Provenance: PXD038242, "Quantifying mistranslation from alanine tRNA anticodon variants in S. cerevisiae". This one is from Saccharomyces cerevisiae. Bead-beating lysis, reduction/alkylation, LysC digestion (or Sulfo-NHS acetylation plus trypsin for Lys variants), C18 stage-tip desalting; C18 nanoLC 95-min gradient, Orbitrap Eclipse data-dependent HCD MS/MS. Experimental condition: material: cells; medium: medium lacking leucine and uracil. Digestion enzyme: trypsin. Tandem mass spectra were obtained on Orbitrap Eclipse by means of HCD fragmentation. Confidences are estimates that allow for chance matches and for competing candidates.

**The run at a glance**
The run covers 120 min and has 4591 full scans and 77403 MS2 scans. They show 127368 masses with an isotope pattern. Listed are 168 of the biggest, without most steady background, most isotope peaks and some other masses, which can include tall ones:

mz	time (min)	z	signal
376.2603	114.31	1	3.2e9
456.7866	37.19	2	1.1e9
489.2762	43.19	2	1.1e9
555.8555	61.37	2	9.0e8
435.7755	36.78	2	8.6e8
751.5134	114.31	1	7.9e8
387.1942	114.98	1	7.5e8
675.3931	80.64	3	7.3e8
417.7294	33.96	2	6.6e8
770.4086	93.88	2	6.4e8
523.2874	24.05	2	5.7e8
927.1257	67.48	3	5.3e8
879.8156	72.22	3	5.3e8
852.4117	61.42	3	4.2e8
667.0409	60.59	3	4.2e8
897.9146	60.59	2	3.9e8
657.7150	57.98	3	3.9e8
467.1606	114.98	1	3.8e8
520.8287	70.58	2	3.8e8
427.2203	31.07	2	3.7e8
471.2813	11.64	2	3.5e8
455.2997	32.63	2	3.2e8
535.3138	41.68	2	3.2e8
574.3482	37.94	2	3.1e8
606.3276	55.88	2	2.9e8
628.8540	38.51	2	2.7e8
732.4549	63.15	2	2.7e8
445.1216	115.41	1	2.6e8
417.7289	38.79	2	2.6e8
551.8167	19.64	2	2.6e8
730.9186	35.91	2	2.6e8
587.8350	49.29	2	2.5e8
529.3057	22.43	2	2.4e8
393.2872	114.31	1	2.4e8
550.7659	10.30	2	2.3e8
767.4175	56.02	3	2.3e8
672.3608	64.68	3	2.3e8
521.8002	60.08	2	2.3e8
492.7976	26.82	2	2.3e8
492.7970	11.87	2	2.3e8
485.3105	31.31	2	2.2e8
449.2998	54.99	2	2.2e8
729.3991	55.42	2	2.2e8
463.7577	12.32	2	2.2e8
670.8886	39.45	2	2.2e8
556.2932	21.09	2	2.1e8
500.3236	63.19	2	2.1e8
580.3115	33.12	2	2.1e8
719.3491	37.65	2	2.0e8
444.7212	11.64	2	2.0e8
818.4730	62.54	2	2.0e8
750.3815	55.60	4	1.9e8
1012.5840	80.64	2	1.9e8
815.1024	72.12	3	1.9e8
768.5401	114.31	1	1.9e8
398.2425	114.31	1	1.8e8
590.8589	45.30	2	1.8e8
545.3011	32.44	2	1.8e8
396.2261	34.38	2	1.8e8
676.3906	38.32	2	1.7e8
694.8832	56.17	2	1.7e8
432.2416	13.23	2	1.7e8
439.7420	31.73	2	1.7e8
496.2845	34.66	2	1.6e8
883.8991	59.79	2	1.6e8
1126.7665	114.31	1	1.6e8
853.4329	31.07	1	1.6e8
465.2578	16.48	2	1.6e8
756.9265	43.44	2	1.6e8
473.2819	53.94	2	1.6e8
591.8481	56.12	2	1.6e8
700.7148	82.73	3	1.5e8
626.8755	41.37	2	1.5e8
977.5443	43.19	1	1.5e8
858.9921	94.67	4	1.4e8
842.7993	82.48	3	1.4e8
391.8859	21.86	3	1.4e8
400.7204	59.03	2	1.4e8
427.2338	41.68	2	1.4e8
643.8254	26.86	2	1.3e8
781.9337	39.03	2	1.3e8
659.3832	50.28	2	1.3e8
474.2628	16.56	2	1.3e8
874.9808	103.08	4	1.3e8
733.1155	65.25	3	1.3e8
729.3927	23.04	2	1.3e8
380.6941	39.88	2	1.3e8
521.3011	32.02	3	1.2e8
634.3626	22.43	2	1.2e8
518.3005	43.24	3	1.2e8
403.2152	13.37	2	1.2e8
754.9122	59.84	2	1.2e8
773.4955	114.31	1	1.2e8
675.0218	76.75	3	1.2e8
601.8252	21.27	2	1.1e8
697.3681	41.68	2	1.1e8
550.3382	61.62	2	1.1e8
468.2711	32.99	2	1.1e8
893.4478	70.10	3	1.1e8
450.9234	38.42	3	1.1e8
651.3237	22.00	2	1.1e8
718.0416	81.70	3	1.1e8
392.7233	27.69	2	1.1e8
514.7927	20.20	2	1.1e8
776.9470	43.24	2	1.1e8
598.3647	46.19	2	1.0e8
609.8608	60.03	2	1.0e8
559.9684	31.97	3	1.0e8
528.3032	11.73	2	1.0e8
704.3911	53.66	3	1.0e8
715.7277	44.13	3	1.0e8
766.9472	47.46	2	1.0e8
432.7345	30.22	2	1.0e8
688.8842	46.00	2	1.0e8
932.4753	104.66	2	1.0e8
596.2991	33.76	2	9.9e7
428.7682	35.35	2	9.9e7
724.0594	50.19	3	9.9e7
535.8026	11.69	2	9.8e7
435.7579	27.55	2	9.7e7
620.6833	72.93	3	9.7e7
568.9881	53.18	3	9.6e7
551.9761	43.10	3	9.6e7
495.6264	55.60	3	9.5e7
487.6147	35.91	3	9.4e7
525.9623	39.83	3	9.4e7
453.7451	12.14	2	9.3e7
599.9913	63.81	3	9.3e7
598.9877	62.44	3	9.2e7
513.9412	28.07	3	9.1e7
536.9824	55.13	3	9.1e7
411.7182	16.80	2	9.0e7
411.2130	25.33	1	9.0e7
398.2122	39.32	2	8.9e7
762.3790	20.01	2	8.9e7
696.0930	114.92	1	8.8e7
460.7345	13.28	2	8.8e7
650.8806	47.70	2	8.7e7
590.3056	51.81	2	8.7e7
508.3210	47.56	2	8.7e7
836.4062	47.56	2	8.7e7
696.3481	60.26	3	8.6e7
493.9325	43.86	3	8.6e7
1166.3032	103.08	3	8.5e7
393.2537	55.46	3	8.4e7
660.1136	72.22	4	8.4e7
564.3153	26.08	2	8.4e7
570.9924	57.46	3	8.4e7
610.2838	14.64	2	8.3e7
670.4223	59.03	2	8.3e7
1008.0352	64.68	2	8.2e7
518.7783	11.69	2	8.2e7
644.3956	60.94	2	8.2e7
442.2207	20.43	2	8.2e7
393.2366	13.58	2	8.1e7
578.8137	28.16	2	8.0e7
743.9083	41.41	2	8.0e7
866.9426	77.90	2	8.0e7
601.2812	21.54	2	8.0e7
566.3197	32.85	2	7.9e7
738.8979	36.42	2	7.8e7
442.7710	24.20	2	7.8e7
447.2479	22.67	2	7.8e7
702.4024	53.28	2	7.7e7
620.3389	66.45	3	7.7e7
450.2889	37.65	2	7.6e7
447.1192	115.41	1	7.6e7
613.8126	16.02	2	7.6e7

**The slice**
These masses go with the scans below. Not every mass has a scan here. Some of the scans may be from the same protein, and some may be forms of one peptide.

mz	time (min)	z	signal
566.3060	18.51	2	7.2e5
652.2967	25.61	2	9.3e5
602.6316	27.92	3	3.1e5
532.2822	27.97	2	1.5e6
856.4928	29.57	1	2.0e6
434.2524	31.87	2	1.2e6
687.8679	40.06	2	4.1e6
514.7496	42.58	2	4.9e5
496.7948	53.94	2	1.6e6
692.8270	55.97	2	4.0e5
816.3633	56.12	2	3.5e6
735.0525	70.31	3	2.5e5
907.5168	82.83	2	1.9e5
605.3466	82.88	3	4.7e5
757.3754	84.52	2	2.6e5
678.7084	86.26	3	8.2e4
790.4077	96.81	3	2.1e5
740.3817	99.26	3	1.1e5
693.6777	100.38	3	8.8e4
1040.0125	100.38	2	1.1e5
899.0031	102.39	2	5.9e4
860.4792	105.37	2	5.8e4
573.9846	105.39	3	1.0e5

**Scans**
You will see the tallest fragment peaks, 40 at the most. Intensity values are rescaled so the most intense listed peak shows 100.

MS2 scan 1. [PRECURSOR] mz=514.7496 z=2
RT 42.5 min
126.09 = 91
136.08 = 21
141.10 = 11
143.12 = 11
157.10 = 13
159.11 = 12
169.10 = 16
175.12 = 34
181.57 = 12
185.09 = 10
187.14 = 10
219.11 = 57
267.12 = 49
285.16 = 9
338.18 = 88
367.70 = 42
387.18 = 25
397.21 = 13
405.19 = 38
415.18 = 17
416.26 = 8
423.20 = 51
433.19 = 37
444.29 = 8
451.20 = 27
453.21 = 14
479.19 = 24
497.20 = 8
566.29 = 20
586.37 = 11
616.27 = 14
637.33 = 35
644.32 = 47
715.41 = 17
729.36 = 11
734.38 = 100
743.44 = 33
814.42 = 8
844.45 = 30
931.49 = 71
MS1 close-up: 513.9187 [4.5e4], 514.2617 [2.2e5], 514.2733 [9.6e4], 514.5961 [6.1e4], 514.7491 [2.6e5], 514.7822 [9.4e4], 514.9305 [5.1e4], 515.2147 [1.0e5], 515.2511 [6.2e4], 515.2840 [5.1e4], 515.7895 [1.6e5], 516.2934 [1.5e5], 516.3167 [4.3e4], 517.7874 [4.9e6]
Proposed sequence: YMPAIDYR
Reliability: near certain, 99%
Not ruled out: none in contention
Source protein: E3 ubiquitin-protein ligase listerin (RKR1, Q04781)
Peak annotations:
175.12  y1
338.18  y2
453.21  y3
566.29  y4
637.33  y5
734.38  y6
367.70  y6^2
267.12  a2
397.21  int PAID
136.08  imm Y

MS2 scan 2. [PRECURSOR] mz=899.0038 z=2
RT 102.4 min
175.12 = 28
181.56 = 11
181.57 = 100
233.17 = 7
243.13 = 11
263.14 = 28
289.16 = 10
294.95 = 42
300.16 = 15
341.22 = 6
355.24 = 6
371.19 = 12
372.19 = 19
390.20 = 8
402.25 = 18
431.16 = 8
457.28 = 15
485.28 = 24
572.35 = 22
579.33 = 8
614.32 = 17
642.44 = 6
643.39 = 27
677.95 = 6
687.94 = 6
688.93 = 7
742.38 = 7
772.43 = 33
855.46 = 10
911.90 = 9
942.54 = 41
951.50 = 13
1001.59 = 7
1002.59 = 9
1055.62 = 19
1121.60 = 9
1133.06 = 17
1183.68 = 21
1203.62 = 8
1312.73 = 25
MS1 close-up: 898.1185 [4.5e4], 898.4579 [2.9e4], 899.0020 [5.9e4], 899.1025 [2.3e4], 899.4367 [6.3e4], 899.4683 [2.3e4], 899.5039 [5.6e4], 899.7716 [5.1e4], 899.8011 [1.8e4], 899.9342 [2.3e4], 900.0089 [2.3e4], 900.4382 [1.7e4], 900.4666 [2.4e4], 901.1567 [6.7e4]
Proposed sequence: [-17.0265]-QIFIEQLK[+42.0106]EAGLINR
Reliability: near certain, 99%
Not ruled out: none in contention
Source protein: E3 ubiquitin-protein ligase listerin (RKR1, Q04781)
Peak annotations:
175.12  y1
289.16  y2
402.25  y3
572.35  y5
643.39  y6
772.43  y7
942.54  y8
1055.62  y9
1183.68  y10
1312.73  y11
372.19  b3
485.28  b4
614.32  b5
742.38  b6
855.46  b7
457.28  a4
243.13  int IE
300.16  int K[+42.0106]E
341.22  int LIN
355.24  int AGLI
371.19  int IEQ
390.20  int FIE

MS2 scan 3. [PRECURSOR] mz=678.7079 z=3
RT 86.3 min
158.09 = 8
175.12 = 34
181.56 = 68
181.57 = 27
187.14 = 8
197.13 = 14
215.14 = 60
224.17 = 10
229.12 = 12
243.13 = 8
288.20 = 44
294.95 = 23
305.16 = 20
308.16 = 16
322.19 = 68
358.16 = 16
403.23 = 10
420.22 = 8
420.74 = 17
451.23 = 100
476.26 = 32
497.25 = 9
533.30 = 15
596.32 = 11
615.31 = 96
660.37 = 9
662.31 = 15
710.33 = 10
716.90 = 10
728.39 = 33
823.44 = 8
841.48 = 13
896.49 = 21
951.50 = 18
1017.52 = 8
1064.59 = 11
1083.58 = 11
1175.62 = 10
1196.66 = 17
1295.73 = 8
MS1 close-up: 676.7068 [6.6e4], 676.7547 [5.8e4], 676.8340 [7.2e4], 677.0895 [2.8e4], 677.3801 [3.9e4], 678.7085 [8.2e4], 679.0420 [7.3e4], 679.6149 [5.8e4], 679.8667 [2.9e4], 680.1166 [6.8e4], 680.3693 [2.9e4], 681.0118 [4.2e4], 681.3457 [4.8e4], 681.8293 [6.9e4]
Proposed sequence: EIPYVHVLNQLLPDDIR
Reliability: near certain, 99%
Not ruled out: none in contention
Source protein: tRNA pseudouridine(38/39) synthase (DEG1, P31115)
Peak annotations:
175.12  y1
288.20  y2
403.23  y3
615.31  y5
308.16  y5^2
728.39  y6
841.48  y7
1083.58  y9
1196.66  y10
1295.73  y11
716.90  y12^2
896.49  y15^2
243.13  b2
158.09  y1-17
1175.62  b10-18
215.14  a2
229.12  int DI
497.25  int PYVH
596.32  int PYVHV

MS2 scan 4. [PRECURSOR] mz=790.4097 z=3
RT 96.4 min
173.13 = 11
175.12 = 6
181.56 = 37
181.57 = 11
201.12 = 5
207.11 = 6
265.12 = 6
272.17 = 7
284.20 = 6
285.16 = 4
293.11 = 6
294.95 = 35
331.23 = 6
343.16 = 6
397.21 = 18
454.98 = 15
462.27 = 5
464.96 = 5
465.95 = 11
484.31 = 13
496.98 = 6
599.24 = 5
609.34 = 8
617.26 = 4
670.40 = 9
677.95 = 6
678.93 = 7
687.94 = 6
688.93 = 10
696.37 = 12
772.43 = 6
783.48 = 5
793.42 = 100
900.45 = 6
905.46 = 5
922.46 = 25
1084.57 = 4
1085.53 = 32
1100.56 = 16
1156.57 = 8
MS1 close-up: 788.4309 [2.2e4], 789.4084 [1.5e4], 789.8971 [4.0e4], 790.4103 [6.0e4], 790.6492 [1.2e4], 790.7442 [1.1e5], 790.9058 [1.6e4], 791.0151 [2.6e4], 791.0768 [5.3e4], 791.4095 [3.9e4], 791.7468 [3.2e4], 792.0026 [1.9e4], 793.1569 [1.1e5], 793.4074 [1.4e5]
Proposed sequence: SILK[+42.0106]WLDSDLAYEPSFSTVR
Reliability: near certain, 99%
Not ruled out: none in contention
Source protein: E3 ubiquitin-protein ligase listerin (RKR1, Q04781)
Peak annotations:
175.12  y1
462.27  y4
609.34  y5
696.37  y6
793.42  y7
397.21  y7^2
922.46  y8
1085.53  y9
1156.57  y10
201.12  b2
484.31  b4
670.40  b5
783.48  b6
1100.56  b9
173.13  a2
265.12  int YE-28
284.20  int LK[+42.0106]
293.11  int YE

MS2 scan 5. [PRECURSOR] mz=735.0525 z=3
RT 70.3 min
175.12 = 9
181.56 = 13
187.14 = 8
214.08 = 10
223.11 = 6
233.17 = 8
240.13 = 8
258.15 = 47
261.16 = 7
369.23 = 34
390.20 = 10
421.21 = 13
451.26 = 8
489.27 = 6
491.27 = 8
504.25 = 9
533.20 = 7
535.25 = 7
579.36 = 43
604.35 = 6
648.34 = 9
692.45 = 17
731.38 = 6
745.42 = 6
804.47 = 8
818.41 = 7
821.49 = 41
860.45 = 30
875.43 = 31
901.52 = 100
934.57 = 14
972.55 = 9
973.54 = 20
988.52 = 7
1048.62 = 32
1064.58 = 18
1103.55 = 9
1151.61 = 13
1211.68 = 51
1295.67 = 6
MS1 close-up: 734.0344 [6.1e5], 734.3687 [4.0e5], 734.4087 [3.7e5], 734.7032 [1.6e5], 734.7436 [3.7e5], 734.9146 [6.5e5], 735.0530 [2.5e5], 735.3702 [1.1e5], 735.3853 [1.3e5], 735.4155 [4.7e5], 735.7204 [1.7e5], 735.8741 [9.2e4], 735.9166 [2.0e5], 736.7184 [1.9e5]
Proposed sequence: IFEVVLNDK[+42.0106]DIGSNINQSR
Reliability: near certain, 99%
Not ruled out: none in contention
Source protein: E3 ubiquitin-protein ligase listerin (RKR1, Q04781)
Peak annotations:
175.12  y1
504.25  y4
731.38  y6
818.41  y7
875.43  y8
988.52  y9
1103.55  y10
648.34  y17^3
261.16  b2
390.20  b3
489.27  b4
233.17  a2

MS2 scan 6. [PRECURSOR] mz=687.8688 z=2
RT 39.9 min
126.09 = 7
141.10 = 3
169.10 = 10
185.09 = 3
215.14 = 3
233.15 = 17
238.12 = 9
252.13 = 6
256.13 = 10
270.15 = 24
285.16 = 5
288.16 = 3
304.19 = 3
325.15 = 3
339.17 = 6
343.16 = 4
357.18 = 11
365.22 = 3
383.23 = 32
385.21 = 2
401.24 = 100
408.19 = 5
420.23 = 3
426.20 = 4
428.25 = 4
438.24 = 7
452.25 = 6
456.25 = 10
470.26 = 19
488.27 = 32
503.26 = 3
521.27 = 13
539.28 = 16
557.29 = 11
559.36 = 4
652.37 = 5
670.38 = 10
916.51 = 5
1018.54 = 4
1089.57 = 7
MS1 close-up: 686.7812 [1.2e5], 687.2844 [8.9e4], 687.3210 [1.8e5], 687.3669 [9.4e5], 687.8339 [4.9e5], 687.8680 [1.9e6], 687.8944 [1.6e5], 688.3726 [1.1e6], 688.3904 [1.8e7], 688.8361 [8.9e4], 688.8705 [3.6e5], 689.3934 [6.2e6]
Proposed sequence: unidentified

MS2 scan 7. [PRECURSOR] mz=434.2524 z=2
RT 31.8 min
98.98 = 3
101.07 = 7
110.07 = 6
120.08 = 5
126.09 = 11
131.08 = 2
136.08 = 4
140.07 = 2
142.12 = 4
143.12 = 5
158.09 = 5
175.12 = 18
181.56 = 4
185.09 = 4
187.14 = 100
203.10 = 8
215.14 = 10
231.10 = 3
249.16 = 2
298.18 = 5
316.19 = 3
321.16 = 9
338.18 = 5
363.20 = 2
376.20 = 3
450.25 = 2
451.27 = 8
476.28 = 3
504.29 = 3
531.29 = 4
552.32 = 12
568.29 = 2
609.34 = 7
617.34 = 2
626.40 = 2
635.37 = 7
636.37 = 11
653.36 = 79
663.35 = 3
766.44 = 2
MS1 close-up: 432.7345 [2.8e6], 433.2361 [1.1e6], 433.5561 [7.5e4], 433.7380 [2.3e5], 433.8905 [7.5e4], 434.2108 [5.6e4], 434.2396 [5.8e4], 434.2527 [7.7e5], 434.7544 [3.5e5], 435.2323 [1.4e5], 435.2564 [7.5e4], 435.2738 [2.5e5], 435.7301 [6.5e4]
Proposed sequence: TITTLYR
Reliability: very likely, 85%
Not ruled out: TLTTLYR - long shot, 10%
Source protein: E3 ubiquitin-protein ligase listerin (RKR1, Q04781) (or a close relative)
Peak annotations under the best match:
175.12  y1
338.18  y2
451.27  y3
552.32  y4
653.36  y5
766.44  y6
215.14  b2
316.19  b3
158.09  y1-17
321.16  y2-17
298.18  b3-18
187.14  a2
185.09  int TT-18
203.10  int TT
136.08  imm Y

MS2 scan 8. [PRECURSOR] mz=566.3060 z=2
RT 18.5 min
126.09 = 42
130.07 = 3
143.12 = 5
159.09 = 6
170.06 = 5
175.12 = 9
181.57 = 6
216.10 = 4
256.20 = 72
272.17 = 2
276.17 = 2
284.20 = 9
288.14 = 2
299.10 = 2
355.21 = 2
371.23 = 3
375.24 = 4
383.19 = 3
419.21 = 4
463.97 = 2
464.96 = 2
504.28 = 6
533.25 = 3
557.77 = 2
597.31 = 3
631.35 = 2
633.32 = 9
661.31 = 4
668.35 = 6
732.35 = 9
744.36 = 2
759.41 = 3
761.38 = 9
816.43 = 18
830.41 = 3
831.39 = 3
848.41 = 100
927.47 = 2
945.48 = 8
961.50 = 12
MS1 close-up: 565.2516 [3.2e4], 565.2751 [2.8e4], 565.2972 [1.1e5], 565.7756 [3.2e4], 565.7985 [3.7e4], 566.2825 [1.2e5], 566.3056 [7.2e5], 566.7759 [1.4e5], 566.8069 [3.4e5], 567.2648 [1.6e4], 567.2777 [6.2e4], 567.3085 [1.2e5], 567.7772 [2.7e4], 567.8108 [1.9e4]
Proposed sequence: K[+42.0106]ISQEEVTR
Reliability: near certain, 99%
Not ruled out: none in contention
Source protein: tRNA pseudouridine(38/39) synthase (DEG1, P31115)
Peak annotations:
175.12  y1
276.17  y2
375.24  y3
504.28  y4
633.32  y5
761.38  y6
848.41  y7
961.50  y8
284.20  b2
371.23  b3
744.36  y6-17
830.41  y7-18
831.39  y7-17
143.12  a1
256.20  a2
126.09  imm K(ac)-17
Looks chimeric with: WEGGAQTVQR, charge 2, m/z 566.28; its peaks: y5 631.35, y7 759.41, y8 816.43, y9 945.48

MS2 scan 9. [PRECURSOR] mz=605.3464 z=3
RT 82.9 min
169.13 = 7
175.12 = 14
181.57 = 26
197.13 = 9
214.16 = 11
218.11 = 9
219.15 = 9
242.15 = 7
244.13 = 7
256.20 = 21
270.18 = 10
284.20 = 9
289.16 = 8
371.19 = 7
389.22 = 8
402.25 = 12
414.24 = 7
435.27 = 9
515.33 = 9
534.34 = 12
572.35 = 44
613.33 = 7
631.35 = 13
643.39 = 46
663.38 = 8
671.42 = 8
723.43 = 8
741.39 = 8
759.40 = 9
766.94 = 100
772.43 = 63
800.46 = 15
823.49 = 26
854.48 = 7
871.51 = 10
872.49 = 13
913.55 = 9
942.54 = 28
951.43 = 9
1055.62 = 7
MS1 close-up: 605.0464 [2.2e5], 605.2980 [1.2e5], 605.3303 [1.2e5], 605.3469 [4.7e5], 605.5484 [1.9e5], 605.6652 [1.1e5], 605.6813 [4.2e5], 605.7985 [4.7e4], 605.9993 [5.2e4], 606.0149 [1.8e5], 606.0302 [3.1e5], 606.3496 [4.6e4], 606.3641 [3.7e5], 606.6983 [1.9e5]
Compared with scan 2, this peptide measures about 17.02 Da heavier. Shared peaks include that scan's y1, y2, y3, y5, y6, y7, y8 and y9. Shifted by that mass: that scan's b3 to 389.22, b5 to 631.35, b6 to 759.40, b7 to 872.49.
Proposed sequence: QIFIEQLK[+42.0106]EAGLINR
Reliability: near certain, 99%
Not ruled out: none in contention
Source protein: E3 ubiquitin-protein ligase listerin (RKR1, Q04781)
Peak annotations:
175.12  y1
289.16  y2
402.25  y3
515.33  y4
572.35  y5
643.39  y6
772.43  y7
942.54  y8
1055.62  y9
242.15  b2
389.22  b3
631.35  b5
759.40  b6
872.49  b7
613.33  b5-18
741.39  b6-18
854.48  b7-18
214.16  a2
256.20  int LK[+42.0106]-28
284.20  int LK[+42.0106]
371.19  int IEQ

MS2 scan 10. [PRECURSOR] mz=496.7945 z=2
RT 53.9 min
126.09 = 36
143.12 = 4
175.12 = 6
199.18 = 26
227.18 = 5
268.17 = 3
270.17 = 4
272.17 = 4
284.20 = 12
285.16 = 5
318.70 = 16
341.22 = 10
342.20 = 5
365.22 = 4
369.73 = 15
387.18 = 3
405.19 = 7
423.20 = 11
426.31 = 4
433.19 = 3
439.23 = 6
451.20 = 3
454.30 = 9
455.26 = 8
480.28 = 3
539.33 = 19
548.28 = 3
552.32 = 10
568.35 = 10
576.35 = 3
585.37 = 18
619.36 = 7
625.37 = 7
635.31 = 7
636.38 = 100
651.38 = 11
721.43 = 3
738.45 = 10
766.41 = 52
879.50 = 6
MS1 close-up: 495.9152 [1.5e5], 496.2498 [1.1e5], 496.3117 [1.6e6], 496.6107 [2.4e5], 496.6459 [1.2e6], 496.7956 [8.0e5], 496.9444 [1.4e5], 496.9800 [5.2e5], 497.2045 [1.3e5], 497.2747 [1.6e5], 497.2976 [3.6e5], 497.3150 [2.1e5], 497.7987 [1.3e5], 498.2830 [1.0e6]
Proposed sequence: LIDVLYTR
Reliability: near certain, 99%
Not ruled out: none in contention
Source protein: E3 ubiquitin-protein ligase listerin (RKR1, Q04781)
Peak annotations:
175.12  y1
439.23  y3
552.32  y4
651.38  y5
766.41  y6
879.50  y7
227.18  b2
342.20  b3
199.18  a2

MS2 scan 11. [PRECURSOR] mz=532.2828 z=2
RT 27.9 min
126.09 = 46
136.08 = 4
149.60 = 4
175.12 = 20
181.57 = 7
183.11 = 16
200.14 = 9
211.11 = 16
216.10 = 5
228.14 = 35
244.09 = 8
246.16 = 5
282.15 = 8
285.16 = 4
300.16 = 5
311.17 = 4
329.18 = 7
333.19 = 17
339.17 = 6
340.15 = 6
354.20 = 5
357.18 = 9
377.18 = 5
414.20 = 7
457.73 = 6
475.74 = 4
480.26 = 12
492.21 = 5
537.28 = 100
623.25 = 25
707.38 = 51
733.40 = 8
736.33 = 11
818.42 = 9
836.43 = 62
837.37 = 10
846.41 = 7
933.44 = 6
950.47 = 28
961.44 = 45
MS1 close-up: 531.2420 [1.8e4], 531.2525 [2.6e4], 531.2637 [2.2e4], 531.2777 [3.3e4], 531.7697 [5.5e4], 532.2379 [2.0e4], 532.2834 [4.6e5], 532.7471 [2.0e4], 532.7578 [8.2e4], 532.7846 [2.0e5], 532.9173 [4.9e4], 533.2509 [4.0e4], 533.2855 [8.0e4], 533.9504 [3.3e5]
Proposed sequence: LNEK[+42.0106]GFSAR
Reliability: near certain, 99%
Not ruled out: none in contention
Source protein: E3 ubiquitin-protein ligase listerin (RKR1, Q04781)
Peak annotations:
175.12  y1
246.16  y2
333.19  y3
480.26  y4
537.28  y5
707.38  y6
354.20  y6^2
836.43  y7
950.47  y8
475.74  y8^2
228.14  b2
357.18  b3
933.44  y8-17
211.11  b2-17
339.17  b3-18
340.15  b3-17
200.14  a2
329.18  a3
216.10  int NE-28
244.09  int NE
282.15  int EK[+42.0106]-18
300.16  int EK[+42.0106]
414.20  int NEK[+42.0106]
126.09  imm K(ac)-17
Looks chimeric with: LNTIMDSDR, charge 2, m/z 532.76; its peaks: y3 377.18, y4 492.21, y5 623.25, y6 736.33

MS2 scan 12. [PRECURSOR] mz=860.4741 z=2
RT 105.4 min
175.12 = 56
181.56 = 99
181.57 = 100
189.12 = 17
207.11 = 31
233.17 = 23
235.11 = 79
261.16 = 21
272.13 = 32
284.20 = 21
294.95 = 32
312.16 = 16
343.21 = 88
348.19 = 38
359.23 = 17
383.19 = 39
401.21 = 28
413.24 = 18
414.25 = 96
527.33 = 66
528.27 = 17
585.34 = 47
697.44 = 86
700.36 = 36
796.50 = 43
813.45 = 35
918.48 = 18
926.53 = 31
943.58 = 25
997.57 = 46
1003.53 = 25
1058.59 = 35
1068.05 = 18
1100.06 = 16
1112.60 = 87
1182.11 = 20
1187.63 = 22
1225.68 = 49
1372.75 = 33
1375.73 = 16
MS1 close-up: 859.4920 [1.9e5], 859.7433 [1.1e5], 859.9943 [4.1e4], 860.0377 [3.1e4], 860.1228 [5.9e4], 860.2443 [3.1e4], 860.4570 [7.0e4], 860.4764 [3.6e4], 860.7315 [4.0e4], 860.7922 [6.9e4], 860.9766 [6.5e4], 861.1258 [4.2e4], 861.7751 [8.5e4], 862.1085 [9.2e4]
Proposed sequence: YALFLDALLDALPER
Reliability: near certain, 99%
Not ruled out: none in contention
Source protein: E3 ubiquitin-protein ligase listerin (RKR1, Q04781)
Peak annotations:
175.12  y1
401.21  y3
585.34  y5
700.36  y6
813.45  y7
926.53  y8
997.57  y9
1112.60  y10
1225.68  y11
1372.75  y12
235.11  b2
348.19  b3
207.11  a2
413.24  int LDAL

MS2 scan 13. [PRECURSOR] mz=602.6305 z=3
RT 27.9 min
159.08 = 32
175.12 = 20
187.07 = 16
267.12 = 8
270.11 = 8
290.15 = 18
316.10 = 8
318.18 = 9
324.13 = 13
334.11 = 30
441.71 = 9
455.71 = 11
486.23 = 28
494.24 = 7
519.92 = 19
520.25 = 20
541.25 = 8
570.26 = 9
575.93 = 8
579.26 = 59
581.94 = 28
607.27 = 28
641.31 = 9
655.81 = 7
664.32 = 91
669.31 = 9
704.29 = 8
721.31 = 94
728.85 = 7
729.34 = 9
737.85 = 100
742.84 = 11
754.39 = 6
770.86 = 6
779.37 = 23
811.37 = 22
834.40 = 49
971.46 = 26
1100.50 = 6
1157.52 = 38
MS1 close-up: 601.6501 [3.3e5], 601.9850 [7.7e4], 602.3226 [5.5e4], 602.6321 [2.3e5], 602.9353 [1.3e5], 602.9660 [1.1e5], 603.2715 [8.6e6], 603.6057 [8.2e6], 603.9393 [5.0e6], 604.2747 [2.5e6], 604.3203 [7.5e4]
Proposed sequence: not identified

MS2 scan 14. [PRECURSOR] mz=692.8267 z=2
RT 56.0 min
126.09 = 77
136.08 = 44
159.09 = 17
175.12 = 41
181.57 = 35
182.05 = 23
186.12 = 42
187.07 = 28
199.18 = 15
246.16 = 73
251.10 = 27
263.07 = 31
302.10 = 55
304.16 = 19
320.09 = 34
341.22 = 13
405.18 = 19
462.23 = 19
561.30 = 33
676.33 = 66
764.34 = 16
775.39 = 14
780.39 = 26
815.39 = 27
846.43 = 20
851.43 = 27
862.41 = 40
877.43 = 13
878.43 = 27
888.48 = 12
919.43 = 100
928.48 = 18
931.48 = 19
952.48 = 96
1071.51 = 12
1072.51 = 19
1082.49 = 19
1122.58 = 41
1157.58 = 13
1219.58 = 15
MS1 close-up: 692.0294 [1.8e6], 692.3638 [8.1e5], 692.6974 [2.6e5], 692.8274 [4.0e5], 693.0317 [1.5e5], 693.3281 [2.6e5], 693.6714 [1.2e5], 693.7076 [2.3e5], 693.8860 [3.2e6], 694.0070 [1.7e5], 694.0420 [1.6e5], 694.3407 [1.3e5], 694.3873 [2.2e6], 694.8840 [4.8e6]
Proposed sequence: DM[+15.9949]GITAFELSER
Reliability: near certain, 99%
Not ruled out: none in contention
Source protein: E3 ubiquitin-protein ligase listerin (RKR1, Q04781)
Peak annotations:
175.12  y1
304.16  y2
780.39  y6
851.43  y7
952.48  y8
1122.58  y10
263.07  b2
320.09  b3

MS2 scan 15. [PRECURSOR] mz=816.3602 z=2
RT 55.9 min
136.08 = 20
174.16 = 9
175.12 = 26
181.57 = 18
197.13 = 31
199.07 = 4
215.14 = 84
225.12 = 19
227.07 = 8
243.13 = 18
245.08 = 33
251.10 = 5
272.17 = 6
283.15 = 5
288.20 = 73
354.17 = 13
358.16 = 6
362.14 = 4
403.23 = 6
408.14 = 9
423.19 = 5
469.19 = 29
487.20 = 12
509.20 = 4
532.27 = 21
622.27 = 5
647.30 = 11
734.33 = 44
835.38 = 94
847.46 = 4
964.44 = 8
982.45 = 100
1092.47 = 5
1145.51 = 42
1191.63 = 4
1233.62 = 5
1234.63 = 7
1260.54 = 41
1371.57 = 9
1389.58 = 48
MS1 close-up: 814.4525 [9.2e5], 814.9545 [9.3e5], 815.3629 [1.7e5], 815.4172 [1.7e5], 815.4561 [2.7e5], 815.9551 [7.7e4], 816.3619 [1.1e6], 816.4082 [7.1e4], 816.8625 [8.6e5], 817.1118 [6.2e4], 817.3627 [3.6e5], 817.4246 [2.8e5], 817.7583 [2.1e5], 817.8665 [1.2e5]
Proposed sequence: EIEDYFTSDEDIR
Reliability: near certain, 99%
Not ruled out: none in contention
Source protein: E3 ubiquitin-protein ligase listerin (RKR1, Q04781)
Peak annotations:
175.12  y1
288.20  y2
403.23  y3
532.27  y4
647.30  y5
734.33  y6
835.38  y7
982.45  y8
1145.51  y9
1260.54  y10
1389.58  y11
243.13  b2
487.20  b4
964.44  y8-18
1371.57  y11-18
225.12  b2-18
354.17  b3-18
469.19  b4-18
215.14  a2
227.07  int ED-18
245.08  int ED
358.16  int IED
408.14  int EDY
136.08  imm Y

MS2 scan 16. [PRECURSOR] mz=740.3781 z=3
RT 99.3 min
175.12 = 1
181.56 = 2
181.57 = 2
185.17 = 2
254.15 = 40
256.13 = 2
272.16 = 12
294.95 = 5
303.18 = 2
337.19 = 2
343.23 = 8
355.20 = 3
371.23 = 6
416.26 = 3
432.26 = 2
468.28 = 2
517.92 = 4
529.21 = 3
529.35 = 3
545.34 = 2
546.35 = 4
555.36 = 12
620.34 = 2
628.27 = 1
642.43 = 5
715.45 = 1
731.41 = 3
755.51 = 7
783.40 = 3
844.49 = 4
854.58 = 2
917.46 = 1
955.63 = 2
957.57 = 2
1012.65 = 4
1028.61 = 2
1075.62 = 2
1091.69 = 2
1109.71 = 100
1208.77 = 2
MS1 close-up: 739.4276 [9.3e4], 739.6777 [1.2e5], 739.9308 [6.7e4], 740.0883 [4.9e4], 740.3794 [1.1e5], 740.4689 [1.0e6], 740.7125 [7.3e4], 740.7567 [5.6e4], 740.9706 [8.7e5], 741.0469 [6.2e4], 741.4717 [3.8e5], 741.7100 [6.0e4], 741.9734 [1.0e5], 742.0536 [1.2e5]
Proposed sequence: TSPSPGFFNAVFALYSSTK[+42.0106]R
Reliability: toss-up, 50%
Not ruled out: none in contention
Source protein: E3 ubiquitin-protein ligase listerin (RKR1, Q04781), if the peptide is right
Peak annotations:
175.12  y1
620.34  y5
783.40  y6

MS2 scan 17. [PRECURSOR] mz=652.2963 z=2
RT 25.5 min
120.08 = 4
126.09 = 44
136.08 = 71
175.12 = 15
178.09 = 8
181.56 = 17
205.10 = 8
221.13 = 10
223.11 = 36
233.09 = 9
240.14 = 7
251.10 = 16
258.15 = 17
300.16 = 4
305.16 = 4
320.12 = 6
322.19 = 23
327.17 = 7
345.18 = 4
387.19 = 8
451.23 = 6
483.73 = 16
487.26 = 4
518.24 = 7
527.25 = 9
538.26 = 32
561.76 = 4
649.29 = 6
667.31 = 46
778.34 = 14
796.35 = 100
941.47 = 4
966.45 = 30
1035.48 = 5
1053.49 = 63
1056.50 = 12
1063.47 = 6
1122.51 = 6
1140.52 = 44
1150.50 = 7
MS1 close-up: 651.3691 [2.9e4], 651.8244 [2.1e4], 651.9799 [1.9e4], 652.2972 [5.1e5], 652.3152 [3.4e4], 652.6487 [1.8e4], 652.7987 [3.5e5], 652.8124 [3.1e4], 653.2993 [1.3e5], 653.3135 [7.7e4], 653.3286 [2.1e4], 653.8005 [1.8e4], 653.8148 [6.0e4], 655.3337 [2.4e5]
Proposed sequence: YSSK[+42.0106]EESEFR
Reliability: near certain, 99%
Not ruled out: none in contention
Source protein: E3 ubiquitin-protein ligase listerin (RKR1, Q04781)
Peak annotations:
175.12  y1
322.19  y2
451.23  y3
538.26  y4
667.31  y5
796.35  y6
966.45  y7
483.73  y7^2
1053.49  y8
527.25  y8^2
1140.52  y9
251.10  b2
305.16  y2-17
649.29  y5-18
778.34  y6-18
1035.48  y8-18
518.24  y8-18^2
1122.51  y9-18
561.76  y9-18^2
233.09  b2-18
320.12  b3-18
223.11  a2
240.14  int SK[+42.0106]-18
258.15  int SK[+42.0106]
300.16  int K[+42.0106]E
327.17  int SSK[+42.0106]-18
345.18  int SSK[+42.0106]
387.19  int SK[+42.0106]E
120.08  imm F
126.09  imm K(ac)-17
136.08  imm Y

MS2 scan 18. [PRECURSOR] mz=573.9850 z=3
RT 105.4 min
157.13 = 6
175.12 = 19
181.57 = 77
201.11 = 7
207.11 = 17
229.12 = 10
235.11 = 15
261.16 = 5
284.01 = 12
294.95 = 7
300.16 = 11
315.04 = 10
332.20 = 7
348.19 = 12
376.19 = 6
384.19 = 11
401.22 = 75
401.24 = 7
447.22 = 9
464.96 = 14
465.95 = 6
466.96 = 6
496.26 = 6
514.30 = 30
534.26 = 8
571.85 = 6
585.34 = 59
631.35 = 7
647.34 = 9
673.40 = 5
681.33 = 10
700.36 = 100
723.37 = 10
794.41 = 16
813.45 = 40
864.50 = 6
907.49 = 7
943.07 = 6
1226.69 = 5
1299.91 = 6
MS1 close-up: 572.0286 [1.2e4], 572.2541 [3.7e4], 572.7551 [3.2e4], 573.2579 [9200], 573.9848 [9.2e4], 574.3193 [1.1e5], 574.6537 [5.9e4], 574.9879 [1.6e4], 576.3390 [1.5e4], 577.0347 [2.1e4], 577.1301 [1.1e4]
The same neutral mass as scan 12, at another charge and at about the same time. Shared peaks include scan 12's b2, b3, y1, y3, y5, y6 and y7.
Proposed sequence: YALFLDALLDALPER
Reliability: near certain, 99%
Not ruled out: none in contention
Source protein: E3 ubiquitin-protein ligase listerin (RKR1, Q04781)
Peak annotations:
175.12  y1
401.22  y3
201.11  y3^2
514.30  y4
585.34  y5
700.36  y6
813.45  y7
235.11  b2
348.19  b3
723.37  b6
794.41  b7
907.49  b8
384.19  y3-17
207.11  a2
229.12  int LD
261.16  int LF
300.16  int LDA
332.20  int ALF
376.19  int FLD
447.22  int FLDA

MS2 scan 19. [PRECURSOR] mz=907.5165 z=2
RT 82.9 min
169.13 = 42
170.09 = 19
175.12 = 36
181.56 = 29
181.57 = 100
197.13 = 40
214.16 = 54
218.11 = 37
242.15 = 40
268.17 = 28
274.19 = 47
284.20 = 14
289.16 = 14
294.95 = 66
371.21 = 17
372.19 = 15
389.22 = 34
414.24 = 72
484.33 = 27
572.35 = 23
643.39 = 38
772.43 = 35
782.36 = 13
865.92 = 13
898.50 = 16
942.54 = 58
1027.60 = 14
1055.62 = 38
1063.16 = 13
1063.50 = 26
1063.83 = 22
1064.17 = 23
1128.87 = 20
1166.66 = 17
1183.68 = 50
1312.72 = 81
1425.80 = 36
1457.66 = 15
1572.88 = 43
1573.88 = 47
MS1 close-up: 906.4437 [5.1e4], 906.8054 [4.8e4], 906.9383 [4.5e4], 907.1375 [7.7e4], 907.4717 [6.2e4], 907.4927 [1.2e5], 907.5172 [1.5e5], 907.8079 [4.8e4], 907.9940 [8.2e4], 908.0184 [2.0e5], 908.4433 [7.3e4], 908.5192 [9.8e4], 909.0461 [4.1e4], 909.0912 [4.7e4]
Same neutral mass as scan 9, at another charge and at about the same time. Recurring here: that scan's b3, y1, y2, y5, y6, y7, y8 and y9.
Proposed sequence: QIFIEQLK[+42.0106]EAGLINR
Reliability: near certain, 99%
Not ruled out: none in contention
Source protein: E3 ubiquitin-protein ligase listerin (RKR1, Q04781)
Peak annotations:
175.12  y1
289.16  y2
572.35  y5
643.39  y6
772.43  y7
942.54  y8
1055.62  y9
1183.68  y10
1312.72  y11
1425.80  y12
1572.88  y13
242.15  b2
389.22  b3
1166.66  y10-17
371.21  b3-18
372.19  b3-17
214.16  a2
898.50  precursor-18^2
284.20  int LK[+42.0106]
1573.88  y13 isotope

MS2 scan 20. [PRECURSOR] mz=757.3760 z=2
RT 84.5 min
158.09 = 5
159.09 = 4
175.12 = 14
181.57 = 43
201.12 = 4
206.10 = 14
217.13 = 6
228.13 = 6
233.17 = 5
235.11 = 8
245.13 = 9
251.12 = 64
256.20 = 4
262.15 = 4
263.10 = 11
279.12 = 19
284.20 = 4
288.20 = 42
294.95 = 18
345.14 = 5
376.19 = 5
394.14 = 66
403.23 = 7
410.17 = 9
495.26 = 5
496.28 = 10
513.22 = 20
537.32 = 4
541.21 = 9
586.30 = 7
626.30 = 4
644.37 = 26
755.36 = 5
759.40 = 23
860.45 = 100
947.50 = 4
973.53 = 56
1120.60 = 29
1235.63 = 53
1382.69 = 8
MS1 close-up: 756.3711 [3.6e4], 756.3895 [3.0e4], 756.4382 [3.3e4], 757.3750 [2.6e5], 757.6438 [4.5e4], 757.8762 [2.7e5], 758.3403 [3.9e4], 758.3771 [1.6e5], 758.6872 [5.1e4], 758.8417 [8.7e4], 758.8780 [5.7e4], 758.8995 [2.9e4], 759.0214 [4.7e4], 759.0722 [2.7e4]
Proposed sequence: MFDFITDQIDLR
Reliability: near certain, 99%
Not ruled out: none in contention
Source protein: E3 ubiquitin-protein ligase listerin (RKR1, Q04781)
Peak annotations:
175.12  y1
288.20  y2
403.23  y3
644.37  y5
759.40  y6
860.45  y7
973.53  y8
1120.60  y9
1235.63  y10
1382.69  y11
279.12  b2
394.14  b3
541.21  b4
158.09  y1-17
251.12  a2
513.22  a4
235.11  int FD-28
263.10  int FD
345.14  int TDQ
376.19  int DFI
410.17  int FDF

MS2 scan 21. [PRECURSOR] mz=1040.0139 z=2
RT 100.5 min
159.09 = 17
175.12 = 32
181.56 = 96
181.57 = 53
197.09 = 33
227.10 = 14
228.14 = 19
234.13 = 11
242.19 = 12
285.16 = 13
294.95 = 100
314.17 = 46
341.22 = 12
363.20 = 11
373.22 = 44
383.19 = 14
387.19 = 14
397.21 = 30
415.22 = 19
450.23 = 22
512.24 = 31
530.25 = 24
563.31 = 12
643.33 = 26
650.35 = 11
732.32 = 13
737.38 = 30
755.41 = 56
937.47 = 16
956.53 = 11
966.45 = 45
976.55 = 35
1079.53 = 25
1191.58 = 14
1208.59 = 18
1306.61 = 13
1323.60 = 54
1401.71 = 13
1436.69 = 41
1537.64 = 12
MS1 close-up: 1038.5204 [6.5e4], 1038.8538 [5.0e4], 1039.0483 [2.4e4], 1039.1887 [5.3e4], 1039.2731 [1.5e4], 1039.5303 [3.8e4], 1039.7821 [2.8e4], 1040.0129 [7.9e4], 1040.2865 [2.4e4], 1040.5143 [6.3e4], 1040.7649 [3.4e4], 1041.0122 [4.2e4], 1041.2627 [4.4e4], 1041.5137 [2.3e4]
Proposed sequence: [+42.0106]-TAVTDIIDELNDSSLSSTR
Reliability: near certain, 99%
Not ruled out: none in contention
Source protein: TEL2-interacting protein 2 (TTI2, P47168)
Peak annotations:
175.12  y1
363.20  y3
450.23  y4
563.31  y5
650.35  y6
737.38  y7
966.45  y9
1079.53  y10
1208.59  y11
1323.60  y12
1436.69  y13
314.17  b3
415.22  b4
530.25  b5
643.33  b6
197.09  b2-18
397.21  b4-18
512.24  b5-18
228.14  int LN
387.19  int AVTD

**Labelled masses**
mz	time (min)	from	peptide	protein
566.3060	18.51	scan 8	K[+42.0106]ISQEEVTR	DEG1
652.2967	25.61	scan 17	YSSK[+42.0106]EESEFR	RKR1
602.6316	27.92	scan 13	unknown	-
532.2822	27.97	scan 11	LNEK[+42.0106]GFSAR	RKR1
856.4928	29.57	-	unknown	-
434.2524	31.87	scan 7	TITTLYR	RKR1 (or a close relative)
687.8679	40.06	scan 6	unknown	-
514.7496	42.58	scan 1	YMPAIDYR	RKR1
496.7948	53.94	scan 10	LIDVLYTR	RKR1
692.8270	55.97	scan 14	DM[+15.9949]GITAFELSER	RKR1
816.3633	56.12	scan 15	EIEDYFTSDEDIR	RKR1
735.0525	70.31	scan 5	IFEVVLNDK[+42.0106]DIGSNINQSR	RKR1
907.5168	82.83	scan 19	QIFIEQLK[+42.0106]EAGLINR	RKR1
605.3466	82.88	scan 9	QIFIEQLK[+42.0106]EAGLINR	RKR1
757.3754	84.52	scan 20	MFDFITDQIDLR	RKR1
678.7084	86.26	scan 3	EIPYVHVLNQLLPDDIR	DEG1
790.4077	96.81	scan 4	SILK[+42.0106]WLDSDLAYEPSFSTVR	RKR1
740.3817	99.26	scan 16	TSPSPGFFNAVFALYSSTK[+42.0106]R (only a guess)	RKR1, if the peptide is right
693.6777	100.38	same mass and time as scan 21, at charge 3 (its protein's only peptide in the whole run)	[+42.0106]-TAVTDIIDELNDSSLSSTR	TTI2 (rests on one peptide)
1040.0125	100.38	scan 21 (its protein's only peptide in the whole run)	[+42.0106]-TAVTDIIDELNDSSLSSTR	TTI2 (rests on one peptide)
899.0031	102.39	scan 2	[-17.0265]-QIFIEQLK[+42.0106]EAGLINR	RKR1
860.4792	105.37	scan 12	YALFLDALLDALPER	RKR1
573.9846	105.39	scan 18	YALFLDALLDALPER	RKR1

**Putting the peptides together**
- Scans 1, 2, 4, 5, 7, 9, 10, 11, 12, 14, 15, 17, 18, 19 and 20: 12 peptides of E3 ubiquitin-protein ligase listerin (RKR1, Q04781). These scans cover residues 198-207, 267-274, 388-396, 461-473, 654-660, 776-783, 815-829, 1030-1049, 1067-1078, 1174-1192 and 1288-1314 of its 1562 residues. 1 of the peptides could also come from a close relative. Scan 16 may belong here too.
- Scans 3 and 8: 2 peptides of tRNA pseudouridine(38/39) synthase (DEG1, P31115). These scans cover residues 66-74 and 183-199 of its 442 residues.